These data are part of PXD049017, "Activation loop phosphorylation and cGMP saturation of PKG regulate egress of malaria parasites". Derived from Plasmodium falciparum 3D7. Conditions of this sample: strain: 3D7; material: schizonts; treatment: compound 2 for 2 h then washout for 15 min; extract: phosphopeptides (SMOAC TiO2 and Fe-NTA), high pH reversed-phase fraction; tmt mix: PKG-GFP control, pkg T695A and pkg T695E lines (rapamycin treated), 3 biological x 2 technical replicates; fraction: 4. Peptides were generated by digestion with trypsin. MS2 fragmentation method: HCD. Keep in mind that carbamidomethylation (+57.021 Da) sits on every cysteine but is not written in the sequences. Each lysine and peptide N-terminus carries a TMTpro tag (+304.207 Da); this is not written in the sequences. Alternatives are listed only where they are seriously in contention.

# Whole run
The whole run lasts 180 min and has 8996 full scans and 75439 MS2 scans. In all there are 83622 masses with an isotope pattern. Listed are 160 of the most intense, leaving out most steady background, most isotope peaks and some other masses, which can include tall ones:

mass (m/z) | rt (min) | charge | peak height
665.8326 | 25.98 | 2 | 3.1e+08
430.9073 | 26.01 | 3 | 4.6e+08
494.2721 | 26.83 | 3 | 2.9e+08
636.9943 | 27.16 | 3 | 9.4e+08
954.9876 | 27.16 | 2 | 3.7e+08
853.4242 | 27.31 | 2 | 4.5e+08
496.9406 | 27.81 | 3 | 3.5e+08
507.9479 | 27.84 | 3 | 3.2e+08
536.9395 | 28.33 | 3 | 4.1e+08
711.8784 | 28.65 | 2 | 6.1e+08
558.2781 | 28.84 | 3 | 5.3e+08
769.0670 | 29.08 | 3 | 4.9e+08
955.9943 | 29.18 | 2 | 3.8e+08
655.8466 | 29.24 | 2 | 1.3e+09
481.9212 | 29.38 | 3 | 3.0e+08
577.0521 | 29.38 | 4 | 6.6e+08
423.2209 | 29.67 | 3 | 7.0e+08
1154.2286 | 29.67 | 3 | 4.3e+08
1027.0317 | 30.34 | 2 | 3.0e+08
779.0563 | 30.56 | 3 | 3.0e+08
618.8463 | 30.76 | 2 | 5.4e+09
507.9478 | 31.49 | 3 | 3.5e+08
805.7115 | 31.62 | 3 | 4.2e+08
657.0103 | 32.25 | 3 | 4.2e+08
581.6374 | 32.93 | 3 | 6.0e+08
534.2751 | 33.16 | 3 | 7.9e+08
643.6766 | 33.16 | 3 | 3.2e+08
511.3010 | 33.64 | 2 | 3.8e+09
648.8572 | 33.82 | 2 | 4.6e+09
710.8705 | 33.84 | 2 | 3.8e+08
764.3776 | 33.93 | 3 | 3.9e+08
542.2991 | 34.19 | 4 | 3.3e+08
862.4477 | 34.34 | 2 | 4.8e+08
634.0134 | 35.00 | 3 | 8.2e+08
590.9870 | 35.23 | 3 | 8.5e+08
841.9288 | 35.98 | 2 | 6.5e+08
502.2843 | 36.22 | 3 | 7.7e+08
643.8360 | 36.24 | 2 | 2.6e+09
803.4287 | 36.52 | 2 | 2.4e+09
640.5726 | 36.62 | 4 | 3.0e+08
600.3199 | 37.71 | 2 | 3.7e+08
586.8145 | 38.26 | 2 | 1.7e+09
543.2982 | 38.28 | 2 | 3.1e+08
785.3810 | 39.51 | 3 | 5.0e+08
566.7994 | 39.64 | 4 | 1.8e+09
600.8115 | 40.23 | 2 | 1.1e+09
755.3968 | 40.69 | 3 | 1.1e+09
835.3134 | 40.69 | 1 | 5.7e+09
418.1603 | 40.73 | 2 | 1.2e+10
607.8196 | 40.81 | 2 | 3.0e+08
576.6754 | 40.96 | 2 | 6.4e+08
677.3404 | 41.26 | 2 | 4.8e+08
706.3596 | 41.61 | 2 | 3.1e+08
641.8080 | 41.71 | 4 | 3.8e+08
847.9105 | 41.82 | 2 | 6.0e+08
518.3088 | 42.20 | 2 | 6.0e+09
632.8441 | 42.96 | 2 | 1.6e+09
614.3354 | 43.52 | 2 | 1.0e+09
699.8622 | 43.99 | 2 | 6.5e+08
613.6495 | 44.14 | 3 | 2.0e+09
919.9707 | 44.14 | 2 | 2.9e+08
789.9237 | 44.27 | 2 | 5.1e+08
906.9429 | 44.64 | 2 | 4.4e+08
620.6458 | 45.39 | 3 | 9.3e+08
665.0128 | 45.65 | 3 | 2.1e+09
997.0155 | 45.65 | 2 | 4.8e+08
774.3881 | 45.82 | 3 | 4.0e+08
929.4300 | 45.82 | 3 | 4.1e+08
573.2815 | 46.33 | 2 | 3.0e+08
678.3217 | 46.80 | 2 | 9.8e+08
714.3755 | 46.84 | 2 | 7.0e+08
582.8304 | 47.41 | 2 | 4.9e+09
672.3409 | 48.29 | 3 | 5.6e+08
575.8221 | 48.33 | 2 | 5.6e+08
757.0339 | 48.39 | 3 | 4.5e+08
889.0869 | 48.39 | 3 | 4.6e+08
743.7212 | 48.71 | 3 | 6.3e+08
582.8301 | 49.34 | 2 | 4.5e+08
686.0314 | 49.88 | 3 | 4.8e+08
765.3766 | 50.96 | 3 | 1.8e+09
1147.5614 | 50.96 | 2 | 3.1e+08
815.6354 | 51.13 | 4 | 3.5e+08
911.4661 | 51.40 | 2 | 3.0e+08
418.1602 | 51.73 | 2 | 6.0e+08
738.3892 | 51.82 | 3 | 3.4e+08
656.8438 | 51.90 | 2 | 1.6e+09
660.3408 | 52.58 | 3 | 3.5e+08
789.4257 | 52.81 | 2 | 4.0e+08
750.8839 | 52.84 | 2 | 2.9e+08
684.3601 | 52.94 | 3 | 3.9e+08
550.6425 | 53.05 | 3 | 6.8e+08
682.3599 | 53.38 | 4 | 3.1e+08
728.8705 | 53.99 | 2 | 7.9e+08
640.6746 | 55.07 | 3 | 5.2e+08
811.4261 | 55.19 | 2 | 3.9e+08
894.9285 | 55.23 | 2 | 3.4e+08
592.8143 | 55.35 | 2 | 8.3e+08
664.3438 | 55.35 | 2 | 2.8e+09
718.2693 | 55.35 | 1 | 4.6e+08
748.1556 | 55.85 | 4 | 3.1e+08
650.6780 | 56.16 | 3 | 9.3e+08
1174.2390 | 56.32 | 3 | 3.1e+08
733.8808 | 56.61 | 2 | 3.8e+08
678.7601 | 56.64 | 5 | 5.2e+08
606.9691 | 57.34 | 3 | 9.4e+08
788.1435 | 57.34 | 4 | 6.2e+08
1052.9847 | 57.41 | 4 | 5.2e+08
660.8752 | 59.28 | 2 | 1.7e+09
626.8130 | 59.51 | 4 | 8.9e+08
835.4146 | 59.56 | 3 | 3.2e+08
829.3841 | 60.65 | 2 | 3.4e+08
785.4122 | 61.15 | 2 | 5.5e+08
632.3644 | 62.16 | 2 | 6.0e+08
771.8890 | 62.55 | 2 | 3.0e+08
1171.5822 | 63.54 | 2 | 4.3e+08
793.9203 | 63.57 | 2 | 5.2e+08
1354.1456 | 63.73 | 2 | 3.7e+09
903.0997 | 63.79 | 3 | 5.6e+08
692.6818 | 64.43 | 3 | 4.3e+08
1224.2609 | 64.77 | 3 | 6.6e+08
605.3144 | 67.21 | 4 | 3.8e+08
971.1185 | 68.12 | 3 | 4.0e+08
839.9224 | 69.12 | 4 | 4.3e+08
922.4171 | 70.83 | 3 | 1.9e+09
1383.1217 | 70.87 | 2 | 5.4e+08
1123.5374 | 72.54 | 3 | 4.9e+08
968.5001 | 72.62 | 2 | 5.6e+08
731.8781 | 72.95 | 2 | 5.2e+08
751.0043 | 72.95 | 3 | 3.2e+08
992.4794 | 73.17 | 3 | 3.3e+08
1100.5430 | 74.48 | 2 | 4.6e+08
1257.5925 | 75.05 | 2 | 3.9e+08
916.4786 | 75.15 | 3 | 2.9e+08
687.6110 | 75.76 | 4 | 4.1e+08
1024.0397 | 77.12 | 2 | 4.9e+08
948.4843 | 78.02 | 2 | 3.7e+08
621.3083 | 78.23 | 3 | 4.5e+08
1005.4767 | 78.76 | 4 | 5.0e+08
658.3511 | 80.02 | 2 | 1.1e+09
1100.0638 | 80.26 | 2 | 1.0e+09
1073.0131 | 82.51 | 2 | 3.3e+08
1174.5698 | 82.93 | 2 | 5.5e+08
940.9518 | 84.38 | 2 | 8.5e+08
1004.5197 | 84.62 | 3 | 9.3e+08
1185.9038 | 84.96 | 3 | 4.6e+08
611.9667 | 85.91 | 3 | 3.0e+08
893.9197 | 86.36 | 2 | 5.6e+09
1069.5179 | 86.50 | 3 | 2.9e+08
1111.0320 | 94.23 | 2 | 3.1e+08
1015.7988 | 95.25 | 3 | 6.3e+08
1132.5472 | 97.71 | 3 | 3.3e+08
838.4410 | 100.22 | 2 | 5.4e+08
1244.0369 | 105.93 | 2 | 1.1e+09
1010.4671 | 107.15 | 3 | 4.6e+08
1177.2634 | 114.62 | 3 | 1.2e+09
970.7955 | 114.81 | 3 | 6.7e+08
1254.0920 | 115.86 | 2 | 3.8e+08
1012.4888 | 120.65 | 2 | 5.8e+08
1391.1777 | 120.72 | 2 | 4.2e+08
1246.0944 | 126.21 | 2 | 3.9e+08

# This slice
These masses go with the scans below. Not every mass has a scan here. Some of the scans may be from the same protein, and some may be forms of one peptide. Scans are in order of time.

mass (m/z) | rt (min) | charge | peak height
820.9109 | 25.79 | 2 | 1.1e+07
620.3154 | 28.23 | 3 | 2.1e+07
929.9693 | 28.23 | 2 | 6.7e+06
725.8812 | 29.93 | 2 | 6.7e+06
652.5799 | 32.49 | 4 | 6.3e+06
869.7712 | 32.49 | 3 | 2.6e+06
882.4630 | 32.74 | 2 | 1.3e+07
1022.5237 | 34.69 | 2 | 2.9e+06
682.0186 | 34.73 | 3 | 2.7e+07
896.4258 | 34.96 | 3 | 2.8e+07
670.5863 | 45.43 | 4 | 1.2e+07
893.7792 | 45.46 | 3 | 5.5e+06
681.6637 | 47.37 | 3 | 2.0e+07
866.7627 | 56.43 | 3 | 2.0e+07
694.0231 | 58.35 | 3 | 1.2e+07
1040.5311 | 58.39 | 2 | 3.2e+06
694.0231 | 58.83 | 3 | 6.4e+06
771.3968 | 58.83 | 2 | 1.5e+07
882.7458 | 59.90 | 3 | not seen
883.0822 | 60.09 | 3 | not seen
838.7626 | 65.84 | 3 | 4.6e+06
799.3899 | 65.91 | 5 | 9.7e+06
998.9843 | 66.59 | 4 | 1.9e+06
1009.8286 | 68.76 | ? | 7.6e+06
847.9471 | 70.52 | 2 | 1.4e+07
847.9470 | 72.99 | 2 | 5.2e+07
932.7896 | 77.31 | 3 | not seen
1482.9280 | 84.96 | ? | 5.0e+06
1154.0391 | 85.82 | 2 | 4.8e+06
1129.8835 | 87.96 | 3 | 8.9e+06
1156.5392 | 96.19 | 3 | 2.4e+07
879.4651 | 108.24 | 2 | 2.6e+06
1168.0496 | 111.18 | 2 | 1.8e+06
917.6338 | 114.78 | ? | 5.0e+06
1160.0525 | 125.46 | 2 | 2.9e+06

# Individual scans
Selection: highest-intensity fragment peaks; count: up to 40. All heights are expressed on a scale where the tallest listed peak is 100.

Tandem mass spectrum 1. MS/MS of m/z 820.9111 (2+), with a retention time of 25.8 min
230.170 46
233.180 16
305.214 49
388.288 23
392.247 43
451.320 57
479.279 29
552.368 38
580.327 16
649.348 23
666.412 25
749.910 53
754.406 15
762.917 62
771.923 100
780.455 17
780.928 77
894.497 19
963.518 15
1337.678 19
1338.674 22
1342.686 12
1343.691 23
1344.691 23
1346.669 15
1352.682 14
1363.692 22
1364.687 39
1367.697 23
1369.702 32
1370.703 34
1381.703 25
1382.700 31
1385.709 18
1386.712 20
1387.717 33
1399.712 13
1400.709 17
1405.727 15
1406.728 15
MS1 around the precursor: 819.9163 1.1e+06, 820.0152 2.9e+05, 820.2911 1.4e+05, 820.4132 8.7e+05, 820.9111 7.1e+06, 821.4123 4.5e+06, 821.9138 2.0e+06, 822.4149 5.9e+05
Peak annotations: intact tag = 305.214 | b(1) = 392.247 | y(1) = 451.320 | b(2) = 479.279 | y(2) = 552.368 | b(3) = 580.327 | b(4)-H3PO4 = 649.348 | y(3) = 666.412 | precursor-H3PO4++ = 771.923 | y(4) = 780.455 | y(5) = 894.497 | y(6)-H3PO4 = 963.518
Likeliest peptide: SSTS[Phospho]NNNTK
Estimated probability: 99%

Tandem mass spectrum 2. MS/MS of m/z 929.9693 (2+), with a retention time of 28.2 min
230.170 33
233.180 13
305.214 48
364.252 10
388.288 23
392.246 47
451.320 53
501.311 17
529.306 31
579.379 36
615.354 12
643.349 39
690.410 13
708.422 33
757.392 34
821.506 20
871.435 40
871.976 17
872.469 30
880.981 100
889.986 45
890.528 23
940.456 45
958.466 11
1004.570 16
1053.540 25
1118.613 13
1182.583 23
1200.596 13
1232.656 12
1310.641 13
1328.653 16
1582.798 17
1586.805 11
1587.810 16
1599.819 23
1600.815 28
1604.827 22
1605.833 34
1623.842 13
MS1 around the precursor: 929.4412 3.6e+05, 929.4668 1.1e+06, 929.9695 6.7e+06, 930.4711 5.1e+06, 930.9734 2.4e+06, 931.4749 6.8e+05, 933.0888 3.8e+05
Peak annotations: intact tag = 305.214 | a(1) = 364.252 | b(1) = 392.246 | y(1) = 451.320 | a(2) = 501.311 | b(2) = 529.306 | y(2) = 579.379 | a(3) = 615.354 | b(3) = 643.349 | y(3)-H2O = 690.410 | y(3) = 708.422 | b(4) = 757.392 | y(4) = 821.506 | b(5) = 871.435 | precursor-H3PO4++ = 880.981 | y(5)-H3PO4 = 890.528 | b(6)-H3PO4 = 940.456 | y(6)-H3PO4 = 1004.570 | b(7)-H3PO4 = 1053.540 | y(7)-H3PO4 = 1118.613 | b(8)-H3PO4 = 1182.583 | y(8)-H3PO4 = 1232.656 | b(9)-H3PO4 = 1310.641
Likeliest peptide: SHNNNS[Phospho]IEQK
Estimated probability: 99%

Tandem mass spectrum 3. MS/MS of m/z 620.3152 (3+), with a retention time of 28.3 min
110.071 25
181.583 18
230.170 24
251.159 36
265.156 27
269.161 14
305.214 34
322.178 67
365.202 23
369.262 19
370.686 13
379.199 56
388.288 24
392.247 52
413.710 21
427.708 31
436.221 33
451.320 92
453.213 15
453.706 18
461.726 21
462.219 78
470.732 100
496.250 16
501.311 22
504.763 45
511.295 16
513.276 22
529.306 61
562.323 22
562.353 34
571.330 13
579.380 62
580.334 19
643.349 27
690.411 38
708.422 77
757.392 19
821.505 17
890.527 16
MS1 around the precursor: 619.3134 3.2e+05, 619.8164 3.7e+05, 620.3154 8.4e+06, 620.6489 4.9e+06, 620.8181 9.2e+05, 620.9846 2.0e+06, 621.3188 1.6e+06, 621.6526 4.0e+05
Same neutral mass as scan 2, at another charge and at about the same time. The peaks in common include that scan's b(1), b(2), b(3), b(4), y(1), y(2), y(3) and y(4).
Peak annotations: imm. H = 110.071 | b(2)++ = 265.156 | intact tag = 305.214 | b(3)++ = 322.178 | b(4)-NH3++ = 370.686 | b(4)++ = 379.199 | b(1) = 392.247 | b(5)-NH3++ = 427.708 | b(5)++ = 436.221 | y(1) = 451.320 | b(6)-H3PO4++ = 470.732 | a(2) = 501.311 | b(2)-H2O = 511.295 | b(2) = 529.306 | y(2)-NH3 = 562.353 | y(2) = 579.380 | b(3) = 643.349 | y(3)-H2O = 690.411 | y(3) = 708.422 | b(4) = 757.392 | y(4) = 821.505 | y(5)-H3PO4 = 890.527
Likeliest peptide: SHNNNS[Phospho]IEQK
Estimated probability: 99%

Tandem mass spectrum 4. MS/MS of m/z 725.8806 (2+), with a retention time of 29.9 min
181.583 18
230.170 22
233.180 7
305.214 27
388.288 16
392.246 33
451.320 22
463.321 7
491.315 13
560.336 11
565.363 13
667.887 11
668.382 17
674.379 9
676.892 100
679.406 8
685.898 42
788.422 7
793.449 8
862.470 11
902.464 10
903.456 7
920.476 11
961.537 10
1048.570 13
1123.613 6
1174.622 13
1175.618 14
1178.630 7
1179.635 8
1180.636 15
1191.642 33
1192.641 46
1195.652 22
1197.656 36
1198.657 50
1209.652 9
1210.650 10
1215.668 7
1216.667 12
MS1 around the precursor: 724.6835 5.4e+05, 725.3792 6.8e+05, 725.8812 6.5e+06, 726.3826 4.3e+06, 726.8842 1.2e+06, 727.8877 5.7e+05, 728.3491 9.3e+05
Peak annotations: intact tag = 305.214 | b(1) = 392.246 | y(1) = 451.320 | a(2) = 463.321 | b(2) = 491.315 | b(3)-H3PO4 = 560.336 | y(2) = 565.363 | b(4)-H3PO4 = 674.379 | precursor-H3PO4++ = 676.892 | y(3) = 679.406 | b(5)-H3PO4 = 788.422 | y(4) = 793.449 | y(5)-H3PO4 = 862.470 | b(6)-H3PO4 = 902.464 | y(6)-H3PO4 = 961.537
Likeliest peptide: SVS[Phospho]NNNK
Estimated probability: 98%

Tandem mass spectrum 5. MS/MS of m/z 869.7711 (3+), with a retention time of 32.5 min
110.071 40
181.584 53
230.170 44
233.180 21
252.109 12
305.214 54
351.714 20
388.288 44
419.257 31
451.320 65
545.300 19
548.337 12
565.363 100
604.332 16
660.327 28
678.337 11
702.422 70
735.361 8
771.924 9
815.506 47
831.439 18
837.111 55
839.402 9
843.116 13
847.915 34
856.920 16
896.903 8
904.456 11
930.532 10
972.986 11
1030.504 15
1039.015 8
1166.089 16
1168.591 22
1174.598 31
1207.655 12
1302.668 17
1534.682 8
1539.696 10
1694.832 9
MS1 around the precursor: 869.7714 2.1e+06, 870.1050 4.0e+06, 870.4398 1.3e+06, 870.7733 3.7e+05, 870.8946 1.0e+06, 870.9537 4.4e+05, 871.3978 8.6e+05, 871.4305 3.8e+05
Peak annotations: imm. H = 110.071 | internal HN = 252.109 | intact tag = 305.214 | y(3)++ = 351.714 | b(1) = 419.257 | y(1) = 451.320 | b(3)-H3PO4 = 545.300 | y(2)-NH3 = 548.337 | y(2) = 565.363 | b(6)-H3PO4++ = 604.332 | b(4)-H3PO4 = 660.327 | y(3) = 702.422 | y(4) = 815.506 | precursor-H3PO4+++ = 837.111 | b(11)-H3PO4++ = 847.915 | b(11)++ = 896.903 | b(12)-H3PO4++ = 904.456 | y(5) = 930.532 | b(13)-H3PO4++ = 972.986 | b(6)-H3PO4 = 1207.655 | y(9) = 1302.668 | b(11)-H3PO4 = 1694.832
Likeliest peptide: NGS[Phospho]DKDSGNNDIHNK
Estimated probability: 99%

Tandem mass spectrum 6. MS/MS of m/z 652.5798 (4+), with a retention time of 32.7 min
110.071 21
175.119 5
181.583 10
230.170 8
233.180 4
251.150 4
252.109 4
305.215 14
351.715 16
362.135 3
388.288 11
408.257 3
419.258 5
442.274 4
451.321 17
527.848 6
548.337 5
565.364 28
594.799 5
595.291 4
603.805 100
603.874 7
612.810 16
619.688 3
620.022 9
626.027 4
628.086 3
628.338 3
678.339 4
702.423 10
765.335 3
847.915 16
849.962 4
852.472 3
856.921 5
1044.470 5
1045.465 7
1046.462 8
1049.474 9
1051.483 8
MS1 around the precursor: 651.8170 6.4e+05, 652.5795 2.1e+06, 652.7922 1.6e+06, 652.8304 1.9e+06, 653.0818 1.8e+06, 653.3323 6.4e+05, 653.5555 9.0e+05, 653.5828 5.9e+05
Same neutral mass as scan 5, in a different charge state and at about the same time. A modification may sit on another residue here, which would move the fragments between the two sites. The peaks in common include that scan's b(1), y(1), y(2), y(3) and y(3)++.
Peak annotations: imm. H = 110.071 | intact tag = 305.215 | y(3)++ = 351.715 | y(4)++ = 408.257 | b(1) = 419.258 | y(1) = 451.321 | y(2)-NH3 = 548.337 | y(2) = 565.364 | precursor-H3PO4++++ = 628.086 | precursor-H3PO4++++ isotope = 628.338 | b(4) = 678.339 | y(3) = 702.423 | b(11)-H3PO4++ = 847.915
Likeliest peptide: NGSDKDS[Phospho]GNNDIHNK
Estimated probability: 85%

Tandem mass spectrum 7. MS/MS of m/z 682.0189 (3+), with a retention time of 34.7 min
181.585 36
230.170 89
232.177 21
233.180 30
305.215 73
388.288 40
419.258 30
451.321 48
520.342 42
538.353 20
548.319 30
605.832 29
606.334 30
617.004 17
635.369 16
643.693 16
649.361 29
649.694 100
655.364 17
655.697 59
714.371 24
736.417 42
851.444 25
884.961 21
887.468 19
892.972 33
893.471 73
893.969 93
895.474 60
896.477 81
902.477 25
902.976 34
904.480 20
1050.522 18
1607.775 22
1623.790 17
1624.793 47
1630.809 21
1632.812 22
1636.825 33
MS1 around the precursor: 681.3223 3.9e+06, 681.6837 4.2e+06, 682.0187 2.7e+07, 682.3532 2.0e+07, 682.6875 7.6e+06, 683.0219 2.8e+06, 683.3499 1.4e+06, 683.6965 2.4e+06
Peak annotations: intact tag = 305.215 | b(1) = 419.258 | y(1) = 451.321 | y(2)-H3PO4 = 520.342 | b(4)++ = 548.319 | b(5)++ = 605.832 | b(5)++ isotope = 606.334 | y(3)-H3PO4 = 635.369 | precursor-H3PO4+++ = 649.361 | y(4)-H3PO4 = 736.417 | y(5)-H3PO4 = 851.444 | y(8)-H2O = 1607.775
Likeliest peptide: NKEDDTDS[Phospho]K
Estimated probability: 85%
Alternative assignments: NKEDDT[Phospho]DSK (15%)

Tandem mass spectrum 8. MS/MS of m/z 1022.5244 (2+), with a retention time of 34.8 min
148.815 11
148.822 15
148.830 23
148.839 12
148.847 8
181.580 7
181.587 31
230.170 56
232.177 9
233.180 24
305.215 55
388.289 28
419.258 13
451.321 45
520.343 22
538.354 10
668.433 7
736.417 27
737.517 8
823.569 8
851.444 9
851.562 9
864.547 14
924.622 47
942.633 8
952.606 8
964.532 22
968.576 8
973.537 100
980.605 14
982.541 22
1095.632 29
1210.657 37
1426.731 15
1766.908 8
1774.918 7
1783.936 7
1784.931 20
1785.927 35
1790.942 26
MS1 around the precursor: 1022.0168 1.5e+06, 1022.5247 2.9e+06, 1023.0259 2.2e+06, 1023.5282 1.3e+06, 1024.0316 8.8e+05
Peak annotations: intact tag = 305.215 | b(1) = 419.258 | y(1) = 451.321 | y(2)-H3PO4 = 520.343 | y(4)-H3PO4 = 736.417 | a(2) = 823.569 | y(5)-H3PO4 = 851.444 | b(2) = 851.562 | a(3) = 952.606 | precursor-H3PO4++ = 973.537 | b(3) = 980.605 | b(4) = 1095.632 | b(5) = 1210.657 | b(7) = 1426.731
Likeliest peptide: NKEDDTDS[Phospho]K
Estimated probability: 95%
Alternative assignments: NKEDDT[Phospho]DSK (5%)

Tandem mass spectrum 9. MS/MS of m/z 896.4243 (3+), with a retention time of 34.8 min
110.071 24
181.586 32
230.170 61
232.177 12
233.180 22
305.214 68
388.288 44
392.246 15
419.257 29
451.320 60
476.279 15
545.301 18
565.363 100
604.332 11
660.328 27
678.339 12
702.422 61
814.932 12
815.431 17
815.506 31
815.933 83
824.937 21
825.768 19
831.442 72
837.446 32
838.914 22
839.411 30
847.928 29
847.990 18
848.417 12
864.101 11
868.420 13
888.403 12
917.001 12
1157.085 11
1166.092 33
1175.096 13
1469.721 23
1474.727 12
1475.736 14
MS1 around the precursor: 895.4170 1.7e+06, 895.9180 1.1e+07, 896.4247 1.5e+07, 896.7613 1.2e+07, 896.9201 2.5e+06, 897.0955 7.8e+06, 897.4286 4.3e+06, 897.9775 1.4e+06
Compared with scan 5, the neutral mass is about 79.96 Da heavier. Shared peaks include that scan's b(1), y(1), y(2), y(3) and y(4).
Peak annotations: imm. H = 110.071 | intact tag = 305.214 | b(1) = 419.257 | y(1) = 451.320 | b(2) = 476.279 | b(3)-H3PO4 = 545.301 | y(2) = 565.363 | b(6)-H3PO4++ = 604.332 | b(4)-H3PO4 = 660.328 | y(3) = 702.422 | y(4) = 815.506
Likeliest peptide: NGS[Phospho]DKDS[Phospho]GNNDIHNK
Estimated probability: 99%

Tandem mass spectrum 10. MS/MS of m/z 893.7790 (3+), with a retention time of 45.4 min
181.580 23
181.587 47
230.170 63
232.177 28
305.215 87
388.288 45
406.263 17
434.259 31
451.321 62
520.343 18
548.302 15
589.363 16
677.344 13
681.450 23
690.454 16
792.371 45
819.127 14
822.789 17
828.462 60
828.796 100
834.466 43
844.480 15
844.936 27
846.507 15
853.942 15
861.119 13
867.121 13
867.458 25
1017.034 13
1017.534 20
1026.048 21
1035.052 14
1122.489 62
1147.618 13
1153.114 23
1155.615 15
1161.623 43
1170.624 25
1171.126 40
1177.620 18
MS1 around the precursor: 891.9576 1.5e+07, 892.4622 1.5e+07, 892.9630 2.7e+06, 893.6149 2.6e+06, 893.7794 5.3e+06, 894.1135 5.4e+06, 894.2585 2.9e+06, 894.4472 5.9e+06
Peak annotations: intact tag = 305.215 | a(1) = 406.263 | b(1) = 434.259 | y(1) = 451.321 | y(2)-H3PO4 = 520.343 | b(2) = 548.302 | b(3) = 677.344 | b(4) = 792.371 | precursor-H3PO4+++ = 861.119 | y(12)-H3PO4++ = 1017.534 | b(7) = 1122.489
Likeliest peptide: ENEDTNDIAKRS[Phospho]S[Phospho]K
Estimated probability: 85%
Alternative assignments: ENEDT[Phospho]NDIAKRSS[Phospho]K (10%)

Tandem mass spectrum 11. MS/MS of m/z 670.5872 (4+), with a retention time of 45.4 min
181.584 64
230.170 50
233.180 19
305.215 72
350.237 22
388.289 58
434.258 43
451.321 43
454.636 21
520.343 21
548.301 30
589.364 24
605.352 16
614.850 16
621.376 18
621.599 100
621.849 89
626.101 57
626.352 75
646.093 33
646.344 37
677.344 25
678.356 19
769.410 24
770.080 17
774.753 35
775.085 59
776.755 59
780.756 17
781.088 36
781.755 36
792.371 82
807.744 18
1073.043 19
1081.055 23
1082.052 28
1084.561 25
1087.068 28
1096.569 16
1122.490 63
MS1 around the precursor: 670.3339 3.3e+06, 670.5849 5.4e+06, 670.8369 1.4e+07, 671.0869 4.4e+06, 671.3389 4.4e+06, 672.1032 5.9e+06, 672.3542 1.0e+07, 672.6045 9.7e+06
Same neutral mass as scan 10, at another charge and at about the same time. Recurring here: scan 10's b(1), b(2), b(3), b(4), b(7) and y(1).
Peak annotations: intact tag = 305.215 | b(1) = 434.258 | y(1) = 451.321 | y(2)-H3PO4 = 520.343 | b(2) = 548.301 | precursor-H3PO4++++ = 646.093 | precursor-H3PO4++++ isotope = 646.344 | b(3) = 677.344 | y(5)-H2O++ = 678.356 | b(4) = 792.371 | b(7) = 1122.490
Likeliest peptide: ENEDTNDIAKRS[Phospho]S[Phospho]K
Estimated probability: 98%

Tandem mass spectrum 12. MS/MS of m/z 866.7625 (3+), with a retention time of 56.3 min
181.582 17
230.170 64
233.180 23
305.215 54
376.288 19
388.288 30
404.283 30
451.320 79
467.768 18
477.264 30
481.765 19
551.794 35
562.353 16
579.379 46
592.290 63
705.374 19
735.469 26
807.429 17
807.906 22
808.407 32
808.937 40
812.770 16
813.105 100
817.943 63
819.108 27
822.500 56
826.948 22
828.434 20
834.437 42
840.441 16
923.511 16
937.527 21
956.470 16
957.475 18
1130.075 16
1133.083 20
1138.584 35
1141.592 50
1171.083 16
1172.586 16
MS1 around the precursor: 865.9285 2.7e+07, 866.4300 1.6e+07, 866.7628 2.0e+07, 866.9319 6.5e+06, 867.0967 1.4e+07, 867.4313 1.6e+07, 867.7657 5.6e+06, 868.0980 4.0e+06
Peak annotations: intact tag = 305.215 | y(1) = 451.320 | b(2) = 477.264 | b(6)++ = 481.765 | b(8)-H3PO4++ = 551.794 | y(2)-NH3 = 562.353 | y(2) = 579.379 | b(3) = 592.290 | b(4) = 705.374 | y(4) = 735.469 | y(5) = 822.500 | y(6) = 937.527
Likeliest peptide: GDDITRAS[Phospho]M[Oxidation]SNIDSGVQK
Estimated probability: 85%
Alternative assignments: GDDITRASM[Oxidation]S[Phospho]NIDSGVQK (5%); GDDIT[Phospho]RASM[Oxidation]SNIDSGVQK (5%)

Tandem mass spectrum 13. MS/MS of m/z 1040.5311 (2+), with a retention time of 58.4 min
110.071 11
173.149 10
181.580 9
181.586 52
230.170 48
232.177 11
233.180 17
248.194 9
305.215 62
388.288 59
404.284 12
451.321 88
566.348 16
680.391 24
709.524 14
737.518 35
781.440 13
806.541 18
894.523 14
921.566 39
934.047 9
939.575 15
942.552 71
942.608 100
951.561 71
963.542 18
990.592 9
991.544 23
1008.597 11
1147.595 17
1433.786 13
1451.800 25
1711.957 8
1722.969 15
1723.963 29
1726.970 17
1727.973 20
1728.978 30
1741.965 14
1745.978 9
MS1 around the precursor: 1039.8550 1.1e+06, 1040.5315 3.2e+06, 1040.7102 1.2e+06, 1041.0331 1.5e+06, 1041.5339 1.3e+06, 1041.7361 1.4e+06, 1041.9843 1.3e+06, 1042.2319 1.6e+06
Peak annotations: intact tag = 305.215 | y(1) = 451.321 | y(2) = 566.348 | y(3) = 680.391 | a(1) = 709.524 | b(1) = 737.518 | y(4) = 781.440 | b(2)-H3PO4 = 806.541 | y(5) = 894.523 | b(3)-H3PO4 = 921.566 | y(6)-H3PO4 = 963.542 | precursor-H3PO4++ = 991.544
Likeliest peptide: KS[Phospho]DS[Phospho]LTNDK
Estimated probability: 98%

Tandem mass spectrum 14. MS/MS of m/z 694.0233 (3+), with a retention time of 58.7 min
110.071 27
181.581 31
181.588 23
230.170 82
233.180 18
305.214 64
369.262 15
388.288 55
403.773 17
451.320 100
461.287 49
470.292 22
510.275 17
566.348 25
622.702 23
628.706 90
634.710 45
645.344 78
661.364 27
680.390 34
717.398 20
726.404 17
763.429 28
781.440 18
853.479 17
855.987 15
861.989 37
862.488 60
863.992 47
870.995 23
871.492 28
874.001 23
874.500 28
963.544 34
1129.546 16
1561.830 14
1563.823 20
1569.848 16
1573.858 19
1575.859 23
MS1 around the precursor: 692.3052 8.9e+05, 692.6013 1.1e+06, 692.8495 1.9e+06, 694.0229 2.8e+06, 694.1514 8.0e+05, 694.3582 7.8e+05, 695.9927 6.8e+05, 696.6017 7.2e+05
The same neutral mass as scan 13, in a different charge state and at about the same time. The peaks in common include scan 13's y(1), y(2), y(3) and y(4).
Peak annotations: intact tag = 305.214 | b(1)++ = 369.262 | b(2)-H3PO4++ = 403.773 | y(1) = 451.320 | b(3)-H3PO4++ = 461.287 | b(3)++ = 510.275 | y(2) = 566.348 | precursor-H3PO4+++ = 661.364 | y(3) = 680.390 | y(4)-H2O = 763.429 | y(4) = 781.440 | y(6)-H3PO4 = 963.544
Likeliest peptide: KS[Phospho]DS[Phospho]LTNDK
Estimated probability: 70%
Alternative assignments: KS[Phospho]DSLT[Phospho]NDK (25%)

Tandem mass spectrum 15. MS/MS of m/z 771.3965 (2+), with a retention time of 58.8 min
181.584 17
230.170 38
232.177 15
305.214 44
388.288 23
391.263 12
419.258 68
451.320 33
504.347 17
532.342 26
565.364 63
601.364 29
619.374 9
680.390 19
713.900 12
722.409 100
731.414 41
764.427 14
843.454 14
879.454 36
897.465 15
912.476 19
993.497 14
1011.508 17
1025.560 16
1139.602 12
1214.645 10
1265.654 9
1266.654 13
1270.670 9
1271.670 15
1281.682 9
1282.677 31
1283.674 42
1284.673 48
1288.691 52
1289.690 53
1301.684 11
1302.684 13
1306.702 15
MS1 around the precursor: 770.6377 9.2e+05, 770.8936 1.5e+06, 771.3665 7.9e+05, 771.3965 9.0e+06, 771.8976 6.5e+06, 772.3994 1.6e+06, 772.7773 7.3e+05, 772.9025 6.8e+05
Peak annotations: intact tag = 305.214 | a(1) = 391.263 | b(1) = 419.258 | y(1) = 451.320 | a(2) = 504.347 | b(2) = 532.342 | y(2) = 565.364 | b(3)-H3PO4 = 601.364 | y(3) = 680.390 | precursor-H3PO4++ = 722.409 | b(4)-H3PO4 = 764.427 | y(4) = 843.454 | b(5)-H3PO4 = 879.454 | y(5)-H3PO4 = 912.476 | b(6)-H3PO4 = 993.497 | y(6)-H3PO4 = 1025.560
Likeliest peptide: NLS[Phospho]YDNK
Estimated probability: 50%
Alternative assignments: NIS[Phospho]YDNK (50%)

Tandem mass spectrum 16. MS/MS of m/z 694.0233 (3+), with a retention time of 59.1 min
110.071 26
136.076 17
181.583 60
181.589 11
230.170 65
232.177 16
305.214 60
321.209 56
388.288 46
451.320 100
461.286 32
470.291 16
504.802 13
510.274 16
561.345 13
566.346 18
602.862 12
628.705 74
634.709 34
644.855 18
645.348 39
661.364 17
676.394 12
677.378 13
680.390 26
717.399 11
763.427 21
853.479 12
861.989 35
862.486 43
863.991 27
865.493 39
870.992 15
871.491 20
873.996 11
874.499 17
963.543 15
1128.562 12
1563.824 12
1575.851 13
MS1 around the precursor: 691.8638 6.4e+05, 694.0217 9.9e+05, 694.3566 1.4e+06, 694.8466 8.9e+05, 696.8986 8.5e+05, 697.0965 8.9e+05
Same neutral mass as scan 13, in a different charge state. A modification may sit on another residue here, which would move the fragments between the two sites. Recurring here: that scan's y(1), y(2) and y(3).
Peak annotations: intact tag = 305.214 | y(1) = 451.320 | b(3)-H3PO4++ = 461.286 | b(4)-H3PO4++ = 504.802 | b(3)++ = 510.274 | b(5)-H3PO4++ = 561.345 | y(2) = 566.346 | precursor-H3PO4+++ = 661.364 | y(3) = 680.390 | y(4)-H3PO4 = 763.427 | y(6)-H3PO4 = 963.543
Likeliest peptide: KS[Phospho]DSLT[Phospho]NDK
Estimated probability: 98%

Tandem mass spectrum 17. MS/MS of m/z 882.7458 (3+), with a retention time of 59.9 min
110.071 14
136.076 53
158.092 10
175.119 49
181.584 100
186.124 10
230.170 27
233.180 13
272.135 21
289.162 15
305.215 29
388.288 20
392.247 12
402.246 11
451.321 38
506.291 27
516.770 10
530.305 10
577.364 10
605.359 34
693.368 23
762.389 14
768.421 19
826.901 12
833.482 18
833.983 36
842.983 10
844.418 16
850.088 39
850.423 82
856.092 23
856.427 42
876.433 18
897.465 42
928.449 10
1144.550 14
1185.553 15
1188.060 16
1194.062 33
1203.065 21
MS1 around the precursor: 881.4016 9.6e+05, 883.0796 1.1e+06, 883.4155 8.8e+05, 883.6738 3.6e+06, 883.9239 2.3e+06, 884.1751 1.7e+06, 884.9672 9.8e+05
Peak annotations: imm. Y = 136.076 | y(1)-NH3 = 158.092 | y(1) = 175.119 | y(2)-NH3 = 272.135 | y(2) = 289.162 | intact tag = 305.215 | b(1) = 392.247 | y(3) = 402.246 | b(2) = 506.291 | y(8)-H3PO4++ = 516.770 | y(4) = 530.305 | a(3) = 577.364 | b(3) = 605.359 | y(5) = 693.368 | y(6)-H3PO4 = 762.389 | b(4) = 768.421 | precursor-H3PO4+++ = 850.088 | precursor-H3PO4+++ isotope = 850.423 | y(7)-H3PO4 = 876.433 | b(5) = 897.465 | b(13)-H3PO4++ = 928.449
Likeliest peptide: SNVYEYNNVERNS[Phospho]YQINR
Estimated probability: 99%

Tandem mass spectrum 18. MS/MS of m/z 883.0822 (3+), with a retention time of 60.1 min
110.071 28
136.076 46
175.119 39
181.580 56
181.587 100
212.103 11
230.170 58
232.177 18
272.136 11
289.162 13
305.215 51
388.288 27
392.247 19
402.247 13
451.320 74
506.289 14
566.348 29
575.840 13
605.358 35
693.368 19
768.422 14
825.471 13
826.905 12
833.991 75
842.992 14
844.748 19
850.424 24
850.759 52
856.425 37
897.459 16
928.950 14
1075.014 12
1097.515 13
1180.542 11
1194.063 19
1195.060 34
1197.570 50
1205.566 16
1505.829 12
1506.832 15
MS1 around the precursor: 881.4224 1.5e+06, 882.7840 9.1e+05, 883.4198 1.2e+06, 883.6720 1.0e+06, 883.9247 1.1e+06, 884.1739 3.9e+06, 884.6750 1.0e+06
Peak annotations: imm. Y = 136.076 | y(1) = 175.119 | y(2)-NH3 = 272.136 | y(2) = 289.162 | intact tag = 305.215 | b(1) = 392.247 | y(3) = 402.247 | b(2) = 506.289 | b(3) = 605.358 | y(5) = 693.368 | b(4) = 768.422 | b(5) = 897.459
Likeliest peptide: SNVYEYNNVERNS[Phospho]YQINR as its M+1 isotope
Estimated probability: 75%
Alternative assignments: SNVYEY[Phospho]NNVERNSYQINR as its M+1 isotope (20%)

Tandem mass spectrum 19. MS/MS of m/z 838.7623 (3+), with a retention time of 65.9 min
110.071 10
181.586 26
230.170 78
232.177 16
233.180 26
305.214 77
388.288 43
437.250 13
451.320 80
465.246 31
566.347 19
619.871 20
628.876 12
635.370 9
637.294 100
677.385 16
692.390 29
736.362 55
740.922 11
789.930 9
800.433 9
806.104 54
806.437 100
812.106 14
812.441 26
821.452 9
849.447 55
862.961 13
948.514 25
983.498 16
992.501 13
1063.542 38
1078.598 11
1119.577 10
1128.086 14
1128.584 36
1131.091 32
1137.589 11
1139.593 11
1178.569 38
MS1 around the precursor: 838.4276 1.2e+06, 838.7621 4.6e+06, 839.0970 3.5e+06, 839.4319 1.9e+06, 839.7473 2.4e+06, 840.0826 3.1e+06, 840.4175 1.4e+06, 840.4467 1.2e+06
Peak annotations: intact tag = 305.214 | a(1) = 437.250 | y(1) = 451.320 | b(1) = 465.246 | y(2) = 566.347 | y(6)-H3PO4++ = 619.871 | y(3)-H3PO4 = 635.370 | b(3) = 637.294 | y(7)-H3PO4++ = 677.385 | y(4)-H3PO4 = 692.390 | b(4) = 736.362 | precursor-H3PO4+++ = 806.104 | y(5)-H3PO4 = 806.437 | a(5) = 821.452 | b(5) = 849.447 | b(10)++ = 862.961 | b(6) = 948.514 | b(13)-H3PO4++ = 983.498 | b(7) = 1063.542 | b(8) = 1178.569
Likeliest peptide: CGDVIVDDKNGS[Phospho]DK
Estimated probability: 99%

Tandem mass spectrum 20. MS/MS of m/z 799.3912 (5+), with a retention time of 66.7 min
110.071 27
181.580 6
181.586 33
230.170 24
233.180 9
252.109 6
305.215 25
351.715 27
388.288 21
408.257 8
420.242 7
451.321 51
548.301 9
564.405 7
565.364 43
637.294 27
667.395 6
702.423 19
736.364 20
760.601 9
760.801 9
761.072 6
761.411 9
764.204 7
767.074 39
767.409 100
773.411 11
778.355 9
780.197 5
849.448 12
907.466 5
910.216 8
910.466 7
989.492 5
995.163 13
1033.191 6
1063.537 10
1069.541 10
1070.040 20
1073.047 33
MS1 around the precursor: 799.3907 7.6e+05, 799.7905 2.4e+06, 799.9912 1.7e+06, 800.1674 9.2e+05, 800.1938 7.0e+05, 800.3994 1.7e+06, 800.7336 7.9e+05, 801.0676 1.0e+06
Compared with scan 9, the neutral mass is about 1305.67 Da heavier. Shared peaks include scan 9's y(1), y(2) and y(3).
Peak annotations: imm. H = 110.071 | intact tag = 305.215 | y(3)++ = 351.715 | y(4)++ = 408.257 | y(1) = 451.321 | y(2) = 565.364 | b(3) = 637.294 | y(3) = 702.423 | b(4) = 736.364 | b(5) = 849.448 | b(7) = 1063.537
Likeliest peptide: CGDVIVDDKNGS[Phospho]DKDS[Phospho]GNNDIHNK
Estimated probability: 90%

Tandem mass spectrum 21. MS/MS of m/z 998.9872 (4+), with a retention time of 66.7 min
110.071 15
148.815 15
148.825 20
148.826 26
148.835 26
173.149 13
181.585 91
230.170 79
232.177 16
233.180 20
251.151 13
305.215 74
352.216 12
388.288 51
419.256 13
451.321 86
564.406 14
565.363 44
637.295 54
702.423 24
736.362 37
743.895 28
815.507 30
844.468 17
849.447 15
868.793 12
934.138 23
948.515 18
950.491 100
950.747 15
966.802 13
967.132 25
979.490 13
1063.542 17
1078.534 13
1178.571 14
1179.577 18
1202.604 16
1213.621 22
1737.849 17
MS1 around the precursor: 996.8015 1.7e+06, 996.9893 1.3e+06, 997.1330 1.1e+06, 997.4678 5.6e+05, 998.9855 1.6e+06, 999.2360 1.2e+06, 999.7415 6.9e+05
The same neutral mass as scan 20, at another charge and at about the same time. Shared peaks include that scan's b(3), b(4), b(5), b(7), y(1), y(2) and y(3).
Peak annotations: imm. H = 110.071 | intact tag = 305.215 | y(1) = 451.321 | y(2) = 565.363 | b(3) = 637.295 | y(3) = 702.423 | b(4) = 736.362 | y(4) = 815.507 | b(5) = 849.447 | b(6) = 948.515 | b(7) = 1063.542 | b(8) = 1178.571 | b(8) isotope = 1179.577
Likeliest peptide: CGDVIVDDKNGS[Phospho]DKDS[Phospho]GNNDIHNK
Estimated probability: 90%

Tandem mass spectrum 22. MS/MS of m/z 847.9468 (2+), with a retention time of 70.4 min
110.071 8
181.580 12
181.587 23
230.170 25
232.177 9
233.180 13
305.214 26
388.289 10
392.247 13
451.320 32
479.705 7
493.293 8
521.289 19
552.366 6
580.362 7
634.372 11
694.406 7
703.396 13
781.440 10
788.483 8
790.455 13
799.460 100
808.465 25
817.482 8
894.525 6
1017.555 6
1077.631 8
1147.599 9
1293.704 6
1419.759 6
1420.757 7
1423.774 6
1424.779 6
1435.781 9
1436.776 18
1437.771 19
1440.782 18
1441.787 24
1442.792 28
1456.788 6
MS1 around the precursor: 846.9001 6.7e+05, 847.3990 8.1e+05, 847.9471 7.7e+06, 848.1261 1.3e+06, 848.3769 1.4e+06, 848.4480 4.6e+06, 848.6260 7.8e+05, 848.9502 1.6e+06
Peak annotations: intact tag = 305.214 | b(1) = 392.247 | y(1) = 451.320 | a(2) = 493.293 | b(2) = 521.289 | y(2) = 580.362 | b(3) = 634.372 | y(3) = 694.406 | b(4)-H3PO4 = 703.396 | y(4) = 781.440 | y(5) = 894.525 | b(7)-H3PO4 = 1017.555
Likeliest peptide: SELS[Phospho]LSNEK
Estimated probability: 99%

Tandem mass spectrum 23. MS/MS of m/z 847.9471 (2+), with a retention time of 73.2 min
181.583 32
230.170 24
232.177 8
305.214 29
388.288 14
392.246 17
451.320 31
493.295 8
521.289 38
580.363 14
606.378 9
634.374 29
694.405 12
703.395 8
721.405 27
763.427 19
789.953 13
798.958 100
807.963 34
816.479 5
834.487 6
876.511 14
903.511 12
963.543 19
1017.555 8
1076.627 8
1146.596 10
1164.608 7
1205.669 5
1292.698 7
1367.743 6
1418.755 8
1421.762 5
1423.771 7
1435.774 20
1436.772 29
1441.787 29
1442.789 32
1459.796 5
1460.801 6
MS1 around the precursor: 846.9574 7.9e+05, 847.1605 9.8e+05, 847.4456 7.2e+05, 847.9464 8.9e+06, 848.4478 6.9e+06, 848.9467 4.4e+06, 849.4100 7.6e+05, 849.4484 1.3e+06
Same precursor as scan 22, but 3 min later. A modification may sit on another residue here, which would move the fragments between the two sites. The peaks in common include scan 22's b(1), b(2), b(3), y(1), y(2) and y(3).
Peak annotations: intact tag = 305.214 | b(1) = 392.246 | y(1) = 451.320 | a(2) = 493.295 | b(2) = 521.289 | y(2) = 580.363 | a(3) = 606.378 | b(3) = 634.374 | y(3) = 694.405 | b(4)-H2O = 703.395 | b(4) = 721.405 | y(4)-H3PO4 = 763.427 | precursor-H3PO4++ = 798.958 | b(5)-H2O = 816.479 | b(5) = 834.487 | y(5)-H3PO4 = 876.511 | b(6)-H3PO4 = 903.511 | y(6)-H3PO4 = 963.543 | b(7)-H3PO4 = 1017.555 | y(7)-H3PO4 = 1076.627 | b(8)-H3PO4 = 1146.596 | y(8)-H3PO4 = 1205.669
Likeliest peptide: SELSLS[Phospho]NEK
Estimated probability: 99%

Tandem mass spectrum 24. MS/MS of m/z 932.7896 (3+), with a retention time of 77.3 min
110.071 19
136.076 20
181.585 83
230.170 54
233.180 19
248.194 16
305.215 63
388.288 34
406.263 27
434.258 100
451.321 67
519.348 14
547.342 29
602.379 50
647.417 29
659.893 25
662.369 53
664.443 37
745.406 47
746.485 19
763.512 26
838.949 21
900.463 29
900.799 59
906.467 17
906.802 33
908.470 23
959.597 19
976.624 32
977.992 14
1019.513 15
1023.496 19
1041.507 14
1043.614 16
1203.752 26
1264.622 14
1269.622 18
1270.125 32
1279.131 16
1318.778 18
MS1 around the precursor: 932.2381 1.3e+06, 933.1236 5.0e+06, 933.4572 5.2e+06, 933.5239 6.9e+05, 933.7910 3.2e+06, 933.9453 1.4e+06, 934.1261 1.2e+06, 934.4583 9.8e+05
Peak annotations: imm. H = 110.071 | intact tag = 305.215 | y(1) = 451.321 | y(8)++ = 659.893 | y(11)++ = 838.949 | y(8) = 1318.778
Likeliest peptide: FGSS[Phospho]DIENEDRNM[Oxidation]LSHLK
Estimated probability: 25%
Alternative assignments: FGS[Phospho]SDIENEDRNM[Oxidation]LSHLK (10%)

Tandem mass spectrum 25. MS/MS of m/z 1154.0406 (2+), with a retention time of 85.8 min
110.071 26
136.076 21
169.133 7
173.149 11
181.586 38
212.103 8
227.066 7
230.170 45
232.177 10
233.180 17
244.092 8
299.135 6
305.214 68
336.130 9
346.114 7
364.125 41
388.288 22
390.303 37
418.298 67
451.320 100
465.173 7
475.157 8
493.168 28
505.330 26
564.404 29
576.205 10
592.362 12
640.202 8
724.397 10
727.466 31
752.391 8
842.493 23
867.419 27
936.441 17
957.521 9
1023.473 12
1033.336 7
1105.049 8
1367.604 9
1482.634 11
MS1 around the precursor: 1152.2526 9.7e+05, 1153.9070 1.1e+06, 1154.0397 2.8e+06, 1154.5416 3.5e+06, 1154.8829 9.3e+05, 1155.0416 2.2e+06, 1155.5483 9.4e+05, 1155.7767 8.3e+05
Peak annotations: imm. Y = 136.076 | internal QD = 244.092 | intact tag = 305.214 | a(1) = 390.303 | b(1) = 418.298 | y(1) = 451.320 | b(2) = 505.330 | y(2) = 564.404 | b(3) = 592.362 | a(4) = 724.397 | y(3) = 727.466 | b(4) = 752.391 | y(4) = 842.493 | b(5) = 867.419 | b(6)-H3PO4 = 936.441 | y(5) = 957.521 | b(7)-H3PO4 = 1023.473 | precursor-H3PO4++ = 1105.049 | b(10)-H3PO4 = 1367.604 | b(11)-H3PO4 = 1482.634
Likeliest peptide: LSSCDS[Phospho]STQDDYLK
Estimated probability: 65%
Alternative assignments: LSSCDSS[Phospho]TQDDYLK (25%); LSSCDSST[Phospho]QDDYLK (10%)

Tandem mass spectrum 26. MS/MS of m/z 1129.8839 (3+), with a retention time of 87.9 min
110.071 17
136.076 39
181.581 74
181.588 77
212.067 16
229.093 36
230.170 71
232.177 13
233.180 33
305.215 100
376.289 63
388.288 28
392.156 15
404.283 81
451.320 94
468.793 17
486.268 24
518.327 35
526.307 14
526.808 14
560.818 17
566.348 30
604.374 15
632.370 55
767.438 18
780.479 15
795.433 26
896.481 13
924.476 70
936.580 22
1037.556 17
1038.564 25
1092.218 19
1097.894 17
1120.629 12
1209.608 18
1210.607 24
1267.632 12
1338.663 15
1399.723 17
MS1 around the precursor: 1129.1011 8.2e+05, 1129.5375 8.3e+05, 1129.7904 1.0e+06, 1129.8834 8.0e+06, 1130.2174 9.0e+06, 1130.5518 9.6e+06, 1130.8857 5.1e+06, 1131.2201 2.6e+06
Peak annotations: imm. Y = 136.076 | internal NN = 229.093 | intact tag = 305.215 | a(1) = 376.289 | internal NNY = 392.156 | b(1) = 404.283 | y(1) = 451.320 | y(5)++ = 468.793 | internal DRTI = 486.268 | b(2) = 518.327 | y(6)++ = 526.307 | y(6)++ isotope = 526.808 | y(7)-H3PO4++ = 560.818 | y(2) = 566.348 | a(3) = 604.374 | b(3) = 632.370 | a(4) = 767.438 | y(4) = 780.479 | b(4) = 795.433 | a(5) = 896.481 | b(5) = 924.476 | y(5) = 936.580 | b(6) = 1037.556 | y(7)-H3PO4 = 1120.629 | b(8) = 1209.608 | b(8) isotope = 1210.607
Likeliest peptide: VNNYEIGDGAINNNVYDS[Phospho]DRTIDK
Estimated probability: 99%

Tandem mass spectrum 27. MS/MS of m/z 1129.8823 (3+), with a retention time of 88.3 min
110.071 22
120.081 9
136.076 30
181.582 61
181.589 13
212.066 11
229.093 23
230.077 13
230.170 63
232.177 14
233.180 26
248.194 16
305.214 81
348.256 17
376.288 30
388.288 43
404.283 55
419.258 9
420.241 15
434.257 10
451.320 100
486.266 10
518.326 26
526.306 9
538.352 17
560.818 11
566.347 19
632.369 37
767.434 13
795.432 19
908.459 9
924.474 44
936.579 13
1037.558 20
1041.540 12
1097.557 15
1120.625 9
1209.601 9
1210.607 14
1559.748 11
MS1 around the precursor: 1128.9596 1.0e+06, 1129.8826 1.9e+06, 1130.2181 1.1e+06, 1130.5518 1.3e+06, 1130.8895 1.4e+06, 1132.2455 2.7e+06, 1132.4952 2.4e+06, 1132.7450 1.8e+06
Same precursor as scan 26 and at about the same time. The peaks in common include that scan's b(4), b(5), b(6), b(8), y(1), y(2), y(5) and y(6)++.
Peak annotations: imm. Y = 136.076 | internal NN = 229.093 | internal GDG = 230.077 | intact tag = 305.214 | a(1) = 376.288 | b(1) = 404.283 | y(1) = 451.320 | internal DRTI = 486.266 | b(2) = 518.326 | y(6)++ = 526.306 | y(7)-H3PO4++ = 560.818 | y(2) = 566.347 | b(3) = 632.369 | a(4) = 767.434 | b(4) = 795.432 | b(5) = 924.474 | y(5) = 936.579 | b(6) = 1037.558 | y(7)-H3PO4 = 1120.625 | b(8) = 1209.601
Likeliest peptide: VNNYEIGDGAINNNVYDS[Phospho]DRTIDK
Estimated probability: 98%

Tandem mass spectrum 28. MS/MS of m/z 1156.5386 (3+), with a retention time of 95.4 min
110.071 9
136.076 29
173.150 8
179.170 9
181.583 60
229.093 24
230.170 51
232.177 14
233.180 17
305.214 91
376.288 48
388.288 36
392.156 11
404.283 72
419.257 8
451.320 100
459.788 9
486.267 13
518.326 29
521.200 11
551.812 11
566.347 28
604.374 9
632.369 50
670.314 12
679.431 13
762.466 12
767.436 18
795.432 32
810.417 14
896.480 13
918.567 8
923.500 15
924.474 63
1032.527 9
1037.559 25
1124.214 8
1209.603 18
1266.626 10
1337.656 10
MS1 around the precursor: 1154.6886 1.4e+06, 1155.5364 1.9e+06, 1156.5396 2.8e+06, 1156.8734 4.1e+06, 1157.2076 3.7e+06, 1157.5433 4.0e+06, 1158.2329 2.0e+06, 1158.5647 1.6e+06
Against scan 26, the neutral mass is about 79.96 Da heavier. The peaks in common include scan 26's b(2), b(3), b(4), b(5), b(6), b(8), y(1) and y(2).
Peak annotations: imm. Y = 136.076 | internal NN = 229.093 | intact tag = 305.214 | a(1) = 376.288 | internal NNY = 392.156 | b(1) = 404.283 | y(1) = 451.320 | y(5)-H3PO4++ = 459.788 | b(2) = 518.326 | internal NNYE = 521.200 | y(2) = 566.347 | a(3) = 604.374 | b(3) = 632.369 | y(3) = 679.431 | y(4)-H3PO4 = 762.466 | a(4) = 767.436 | b(4) = 795.432 | a(5) = 896.480 | y(5)-H3PO4 = 918.567 | b(5) = 924.474 | b(6) = 1037.559 | b(8) = 1209.603 | b(9) = 1266.626 | b(10) = 1337.656
Likeliest peptide: VNNYEIGDGAINNNVYDS[Phospho]DRT[Phospho]IDK
Estimated probability: 55%
Alternative assignments: VNNYEIGDGAINNNVY[Phospho]DSDRT[Phospho]IDK (40%)

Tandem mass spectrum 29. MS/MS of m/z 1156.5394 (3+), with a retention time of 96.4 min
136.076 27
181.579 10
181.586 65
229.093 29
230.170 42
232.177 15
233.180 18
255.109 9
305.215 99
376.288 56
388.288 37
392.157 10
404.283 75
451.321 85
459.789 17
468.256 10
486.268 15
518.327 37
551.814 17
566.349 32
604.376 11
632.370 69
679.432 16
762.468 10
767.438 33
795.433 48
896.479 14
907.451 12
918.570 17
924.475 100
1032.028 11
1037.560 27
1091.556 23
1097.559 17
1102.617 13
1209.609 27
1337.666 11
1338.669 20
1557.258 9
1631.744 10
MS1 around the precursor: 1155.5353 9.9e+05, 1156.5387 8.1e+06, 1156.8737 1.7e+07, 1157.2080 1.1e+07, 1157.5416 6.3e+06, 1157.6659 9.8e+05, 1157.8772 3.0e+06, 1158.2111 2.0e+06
Compared with scan 26, the neutral mass is about 79.97 Da heavier. Recurring here: that scan's b(2), b(3), b(4), b(5), b(6), b(8), y(1) and y(2).
Peak annotations: imm. Y = 136.076 | internal NN = 229.093 | intact tag = 305.215 | a(1) = 376.288 | internal NNY = 392.157 | b(1) = 404.283 | y(1) = 451.321 | y(5)-H3PO4++ = 459.789 | b(2) = 518.327 | y(2) = 566.349 | a(3) = 604.376 | b(3) = 632.370 | y(3) = 679.432 | y(4)-H3PO4 = 762.468 | a(4) = 767.438 | b(4) = 795.433 | a(5) = 896.479 | b(5)-NH3 = 907.451 | y(5)-H3PO4 = 918.570 | b(5) = 924.475 | b(6) = 1037.560 | b(8) = 1209.609 | b(10) = 1337.666
Likeliest peptide: VNNYEIGDGAINNNVY[Phospho]DSDRT[Phospho]IDK
Estimated probability: 50%
Alternative assignments: VNNYEIGDGAINNNVYDS[Phospho]DRT[Phospho]IDK (50%)

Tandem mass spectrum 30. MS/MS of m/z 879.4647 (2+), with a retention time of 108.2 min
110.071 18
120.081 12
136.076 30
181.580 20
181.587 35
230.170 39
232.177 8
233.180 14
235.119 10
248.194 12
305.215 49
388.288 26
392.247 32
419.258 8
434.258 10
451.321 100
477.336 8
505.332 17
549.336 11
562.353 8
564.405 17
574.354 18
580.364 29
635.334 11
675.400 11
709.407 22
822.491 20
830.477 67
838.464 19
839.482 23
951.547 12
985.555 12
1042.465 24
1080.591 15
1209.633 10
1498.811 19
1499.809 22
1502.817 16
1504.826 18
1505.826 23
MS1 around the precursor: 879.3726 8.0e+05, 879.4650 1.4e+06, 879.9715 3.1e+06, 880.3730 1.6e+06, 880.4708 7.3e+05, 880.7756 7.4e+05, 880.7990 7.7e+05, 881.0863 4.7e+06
Peak annotations: imm. Y = 136.076 | intact tag = 305.215 | b(1) = 392.247 | y(1) = 451.321 | a(2) = 477.336 | b(2) = 505.332 | y(2)-H2O = 562.353 | b(3)-H3PO4 = 574.354 | y(2) = 580.364 | b(4)-H3PO4 = 675.400 | y(3) = 709.407 | y(4) = 822.491 | precursor-H3PO4++ = 830.477 | b(5)-H3PO4 = 838.464 | b(6)-H3PO4 = 951.547 | y(5) = 985.555 | b(7)-H3PO4 = 1080.591 | b(8)-H3PO4 = 1209.633
Likeliest peptide: SLS[Phospho]TYLEEK
Estimated probability: 90%
Alternative assignments: SLST[Phospho]YLEEK (10%)

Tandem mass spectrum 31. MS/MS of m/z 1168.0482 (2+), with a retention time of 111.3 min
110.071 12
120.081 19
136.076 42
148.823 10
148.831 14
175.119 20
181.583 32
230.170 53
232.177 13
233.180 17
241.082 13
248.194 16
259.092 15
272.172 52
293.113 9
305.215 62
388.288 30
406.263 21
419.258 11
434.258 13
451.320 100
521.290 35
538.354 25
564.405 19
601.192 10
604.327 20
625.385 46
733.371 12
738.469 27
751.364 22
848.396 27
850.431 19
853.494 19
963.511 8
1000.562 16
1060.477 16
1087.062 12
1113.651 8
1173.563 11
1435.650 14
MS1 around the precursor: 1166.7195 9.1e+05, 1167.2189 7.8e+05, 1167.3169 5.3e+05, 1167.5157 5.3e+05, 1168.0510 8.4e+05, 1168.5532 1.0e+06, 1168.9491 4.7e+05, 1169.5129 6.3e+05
Peak annotations: imm. F = 120.081 | intact tag = 305.215 | b(1) = 406.263 | y(1) = 451.320 | b(2) = 521.290 | y(2) = 538.354 | b(3)-H3PO4 = 604.327 | y(3) = 625.385 | b(4)-H3PO4 = 733.371 | y(4) = 738.469 | b(5)-H3PO4 = 848.396 | y(5) = 853.494 | y(6) = 1000.562 | y(7) = 1113.651
Likeliest peptide: TDT[Phospho]EDM[Oxidation]EIFDISSK
Estimated probability: 99%

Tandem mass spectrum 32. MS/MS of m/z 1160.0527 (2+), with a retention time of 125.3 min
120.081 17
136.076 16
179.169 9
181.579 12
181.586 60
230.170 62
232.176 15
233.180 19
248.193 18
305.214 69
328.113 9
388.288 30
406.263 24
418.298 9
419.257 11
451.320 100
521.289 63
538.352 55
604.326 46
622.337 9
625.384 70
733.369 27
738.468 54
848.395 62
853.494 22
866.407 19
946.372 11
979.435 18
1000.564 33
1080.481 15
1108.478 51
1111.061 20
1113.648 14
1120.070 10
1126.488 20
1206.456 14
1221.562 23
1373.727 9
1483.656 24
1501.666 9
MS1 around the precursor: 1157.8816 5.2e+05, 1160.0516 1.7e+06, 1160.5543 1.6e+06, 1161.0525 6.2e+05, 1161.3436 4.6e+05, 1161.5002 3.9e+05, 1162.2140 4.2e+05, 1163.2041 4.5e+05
Compared with scan 31, this peptide measures about 15.99 Da lighter. Recurring here: that scan's b(2), y(1), y(2), y(3), y(4), y(5), y(6) and y(7).
Peak annotations: imm. F = 120.081 | intact tag = 305.214 | b(1) = 406.263 | y(1) = 451.320 | b(2) = 521.289 | y(2) = 538.352 | b(3)-H3PO4 = 604.326 | y(3) = 625.384 | b(4)-H3PO4 = 733.369 | y(4) = 738.468 | b(5)-H3PO4 = 848.395 | y(5) = 853.494 | b(5) = 946.372 | b(6)-H3PO4 = 979.435 | y(6) = 1000.564 | b(7)-H3PO4 = 1108.478 | precursor-H3PO4++ = 1111.061 | y(7) = 1113.648 | b(7) = 1206.456 | b(8)-H3PO4 = 1221.562 | y(9) = 1373.727 | b(10)-H3PO4 = 1483.656
Likeliest peptide: TDT[Phospho]EDMEIFDISSK
Estimated probability: 99%

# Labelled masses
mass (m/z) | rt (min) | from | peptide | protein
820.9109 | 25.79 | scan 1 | SSTS[Phospho]NNNTK | VPS13 domain-containing protein, putative (C0H5H6)
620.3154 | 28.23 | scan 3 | SHNNNS[Phospho]IEQK | VPS13 domain-containing protein, putative (C0H5H6)
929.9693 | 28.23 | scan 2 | SHNNNS[Phospho]IEQK | VPS13 domain-containing protein, putative (C0H5H6)
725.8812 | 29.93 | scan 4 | SVS[Phospho]NNNK | Uncharacterized protein (Q8IKA3)
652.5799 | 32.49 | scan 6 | NGSDKDS[Phospho]GNNDIHNK | carnosine N-methyltransferase (O77329)
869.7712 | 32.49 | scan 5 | NGS[Phospho]DKDSGNNDIHNK | carnosine N-methyltransferase (O77329)
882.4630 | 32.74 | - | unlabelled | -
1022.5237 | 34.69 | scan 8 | NKEDDTDS[Phospho]K (site uncertain) | Uncharacterized protein (Q8IKA3)
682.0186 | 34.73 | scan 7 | NKEDDTDS[Phospho]K (site uncertain) | Uncharacterized protein (Q8IKA3)
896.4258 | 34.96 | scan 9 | NGS[Phospho]DKDS[Phospho]GNNDIHNK | carnosine N-methyltransferase (O77329)
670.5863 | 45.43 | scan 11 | ENEDTNDIAKRS[Phospho]S[Phospho]K | VPS13 domain-containing protein, putative (C0H5H6)
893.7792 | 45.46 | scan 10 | ENEDTNDIAKRS[Phospho]S[Phospho]K (site uncertain) | VPS13 domain-containing protein, putative (C0H5H6)
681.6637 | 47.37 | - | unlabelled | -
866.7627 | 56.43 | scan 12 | GDDITRAS[Phospho]M[Oxidation]SNIDSGVQK (site uncertain) | VPS13 domain-containing protein, putative (C0H5H6)
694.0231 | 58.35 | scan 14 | KS[Phospho]DS[Phospho]LTNDK (site uncertain) | VPS13 domain-containing protein, putative (C0H5H6)
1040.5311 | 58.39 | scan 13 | KS[Phospho]DS[Phospho]LTNDK | VPS13 domain-containing protein, putative (C0H5H6)
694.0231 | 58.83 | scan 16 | KS[Phospho]DSLT[Phospho]NDK | VPS13 domain-containing protein, putative (C0H5H6)
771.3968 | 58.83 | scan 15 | NLS[Phospho]YDNK (I or L uncertain) | carnosine N-methyltransferase (O77329)
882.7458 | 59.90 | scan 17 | SNVYEYNNVERNS[Phospho]YQINR | VPS13 domain-containing protein, putative (C0H5H6)
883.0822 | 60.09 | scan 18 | SNVYEYNNVERNS[Phospho]YQINR as its M+1 isotope (site uncertain) | VPS13 domain-containing protein, putative (C0H5H6)
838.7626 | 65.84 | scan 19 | CGDVIVDDKNGS[Phospho]DK | carnosine N-methyltransferase (O77329)
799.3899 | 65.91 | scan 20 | CGDVIVDDKNGS[Phospho]DKDS[Phospho]GNNDIHNK | carnosine N-methyltransferase (O77329)
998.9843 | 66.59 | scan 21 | CGDVIVDDKNGS[Phospho]DKDS[Phospho]GNNDIHNK | carnosine N-methyltransferase (O77329)
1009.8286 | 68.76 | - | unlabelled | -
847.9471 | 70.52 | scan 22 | SELS[Phospho]LSNEK | VPS13 domain-containing protein, putative (C0H5H6)
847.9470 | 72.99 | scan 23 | SELSLS[Phospho]NEK | VPS13 domain-containing protein, putative (C0H5H6)
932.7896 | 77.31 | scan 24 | FGSS[Phospho]DIENEDRNM[Oxidation]LSHLK (only a guess) | VPS13 domain-containing protein, putative (C0H5H6), if the peptide is right
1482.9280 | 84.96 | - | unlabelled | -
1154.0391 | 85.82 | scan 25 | LSSCDS[Phospho]STQDDYLK (site uncertain) | VPS13 domain-containing protein, putative (C0H5H6)
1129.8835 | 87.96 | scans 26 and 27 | VNNYEIGDGAINNNVYDS[Phospho]DRTIDK | VPS13 domain-containing protein, putative (C0H5H6)
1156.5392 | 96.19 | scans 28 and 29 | VNNYEIGDGAINNNVYDS[Phospho]DRT[Phospho]IDK (site uncertain) | VPS13 domain-containing protein, putative (C0H5H6)
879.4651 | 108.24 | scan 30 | SLS[Phospho]TYLEEK (site uncertain) | VPS13 domain-containing protein, putative (C0H5H6)
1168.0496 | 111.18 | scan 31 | TDT[Phospho]EDM[Oxidation]EIFDISSK | VPS13 domain-containing protein, putative (C0H5H6)
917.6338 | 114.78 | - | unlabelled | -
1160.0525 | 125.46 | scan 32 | TDT[Phospho]EDMEIFDISSK | VPS13 domain-containing protein, putative (C0H5H6)

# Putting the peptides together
- Scans 1, 2, 3, 10, 11, 12, 13, 14, 16, 17, 18, 22, 23, 25, 26, 27, 28, 29, 30, 31 and 32: 11 peptides of VPS13 domain-containing protein, putative (PF3D7_1346400, C0H5H6). These scans cover residues 266-274, 281-294, 395-408, 1280-1297, 1409-1427, 2083-2105, 2415-2438, 2456-2464 and 2590-2607 of its 5988 residues. Scan 24 may belong here too.
- Scans 4, 7 and 8: 2 peptides of Uncharacterized protein (PF3D7_1473400, Q8IKA3). These scans cover residues 271-279 and 460-466 of its 881 residues.
- Scans 5, 6, 9, 15, 19, 20 and 21: 4 peptides of carnosine N-methyltransferase (PF3D7_0309300, O77329). These scans cover residues 20-26 and 312-335 of its 955 residues.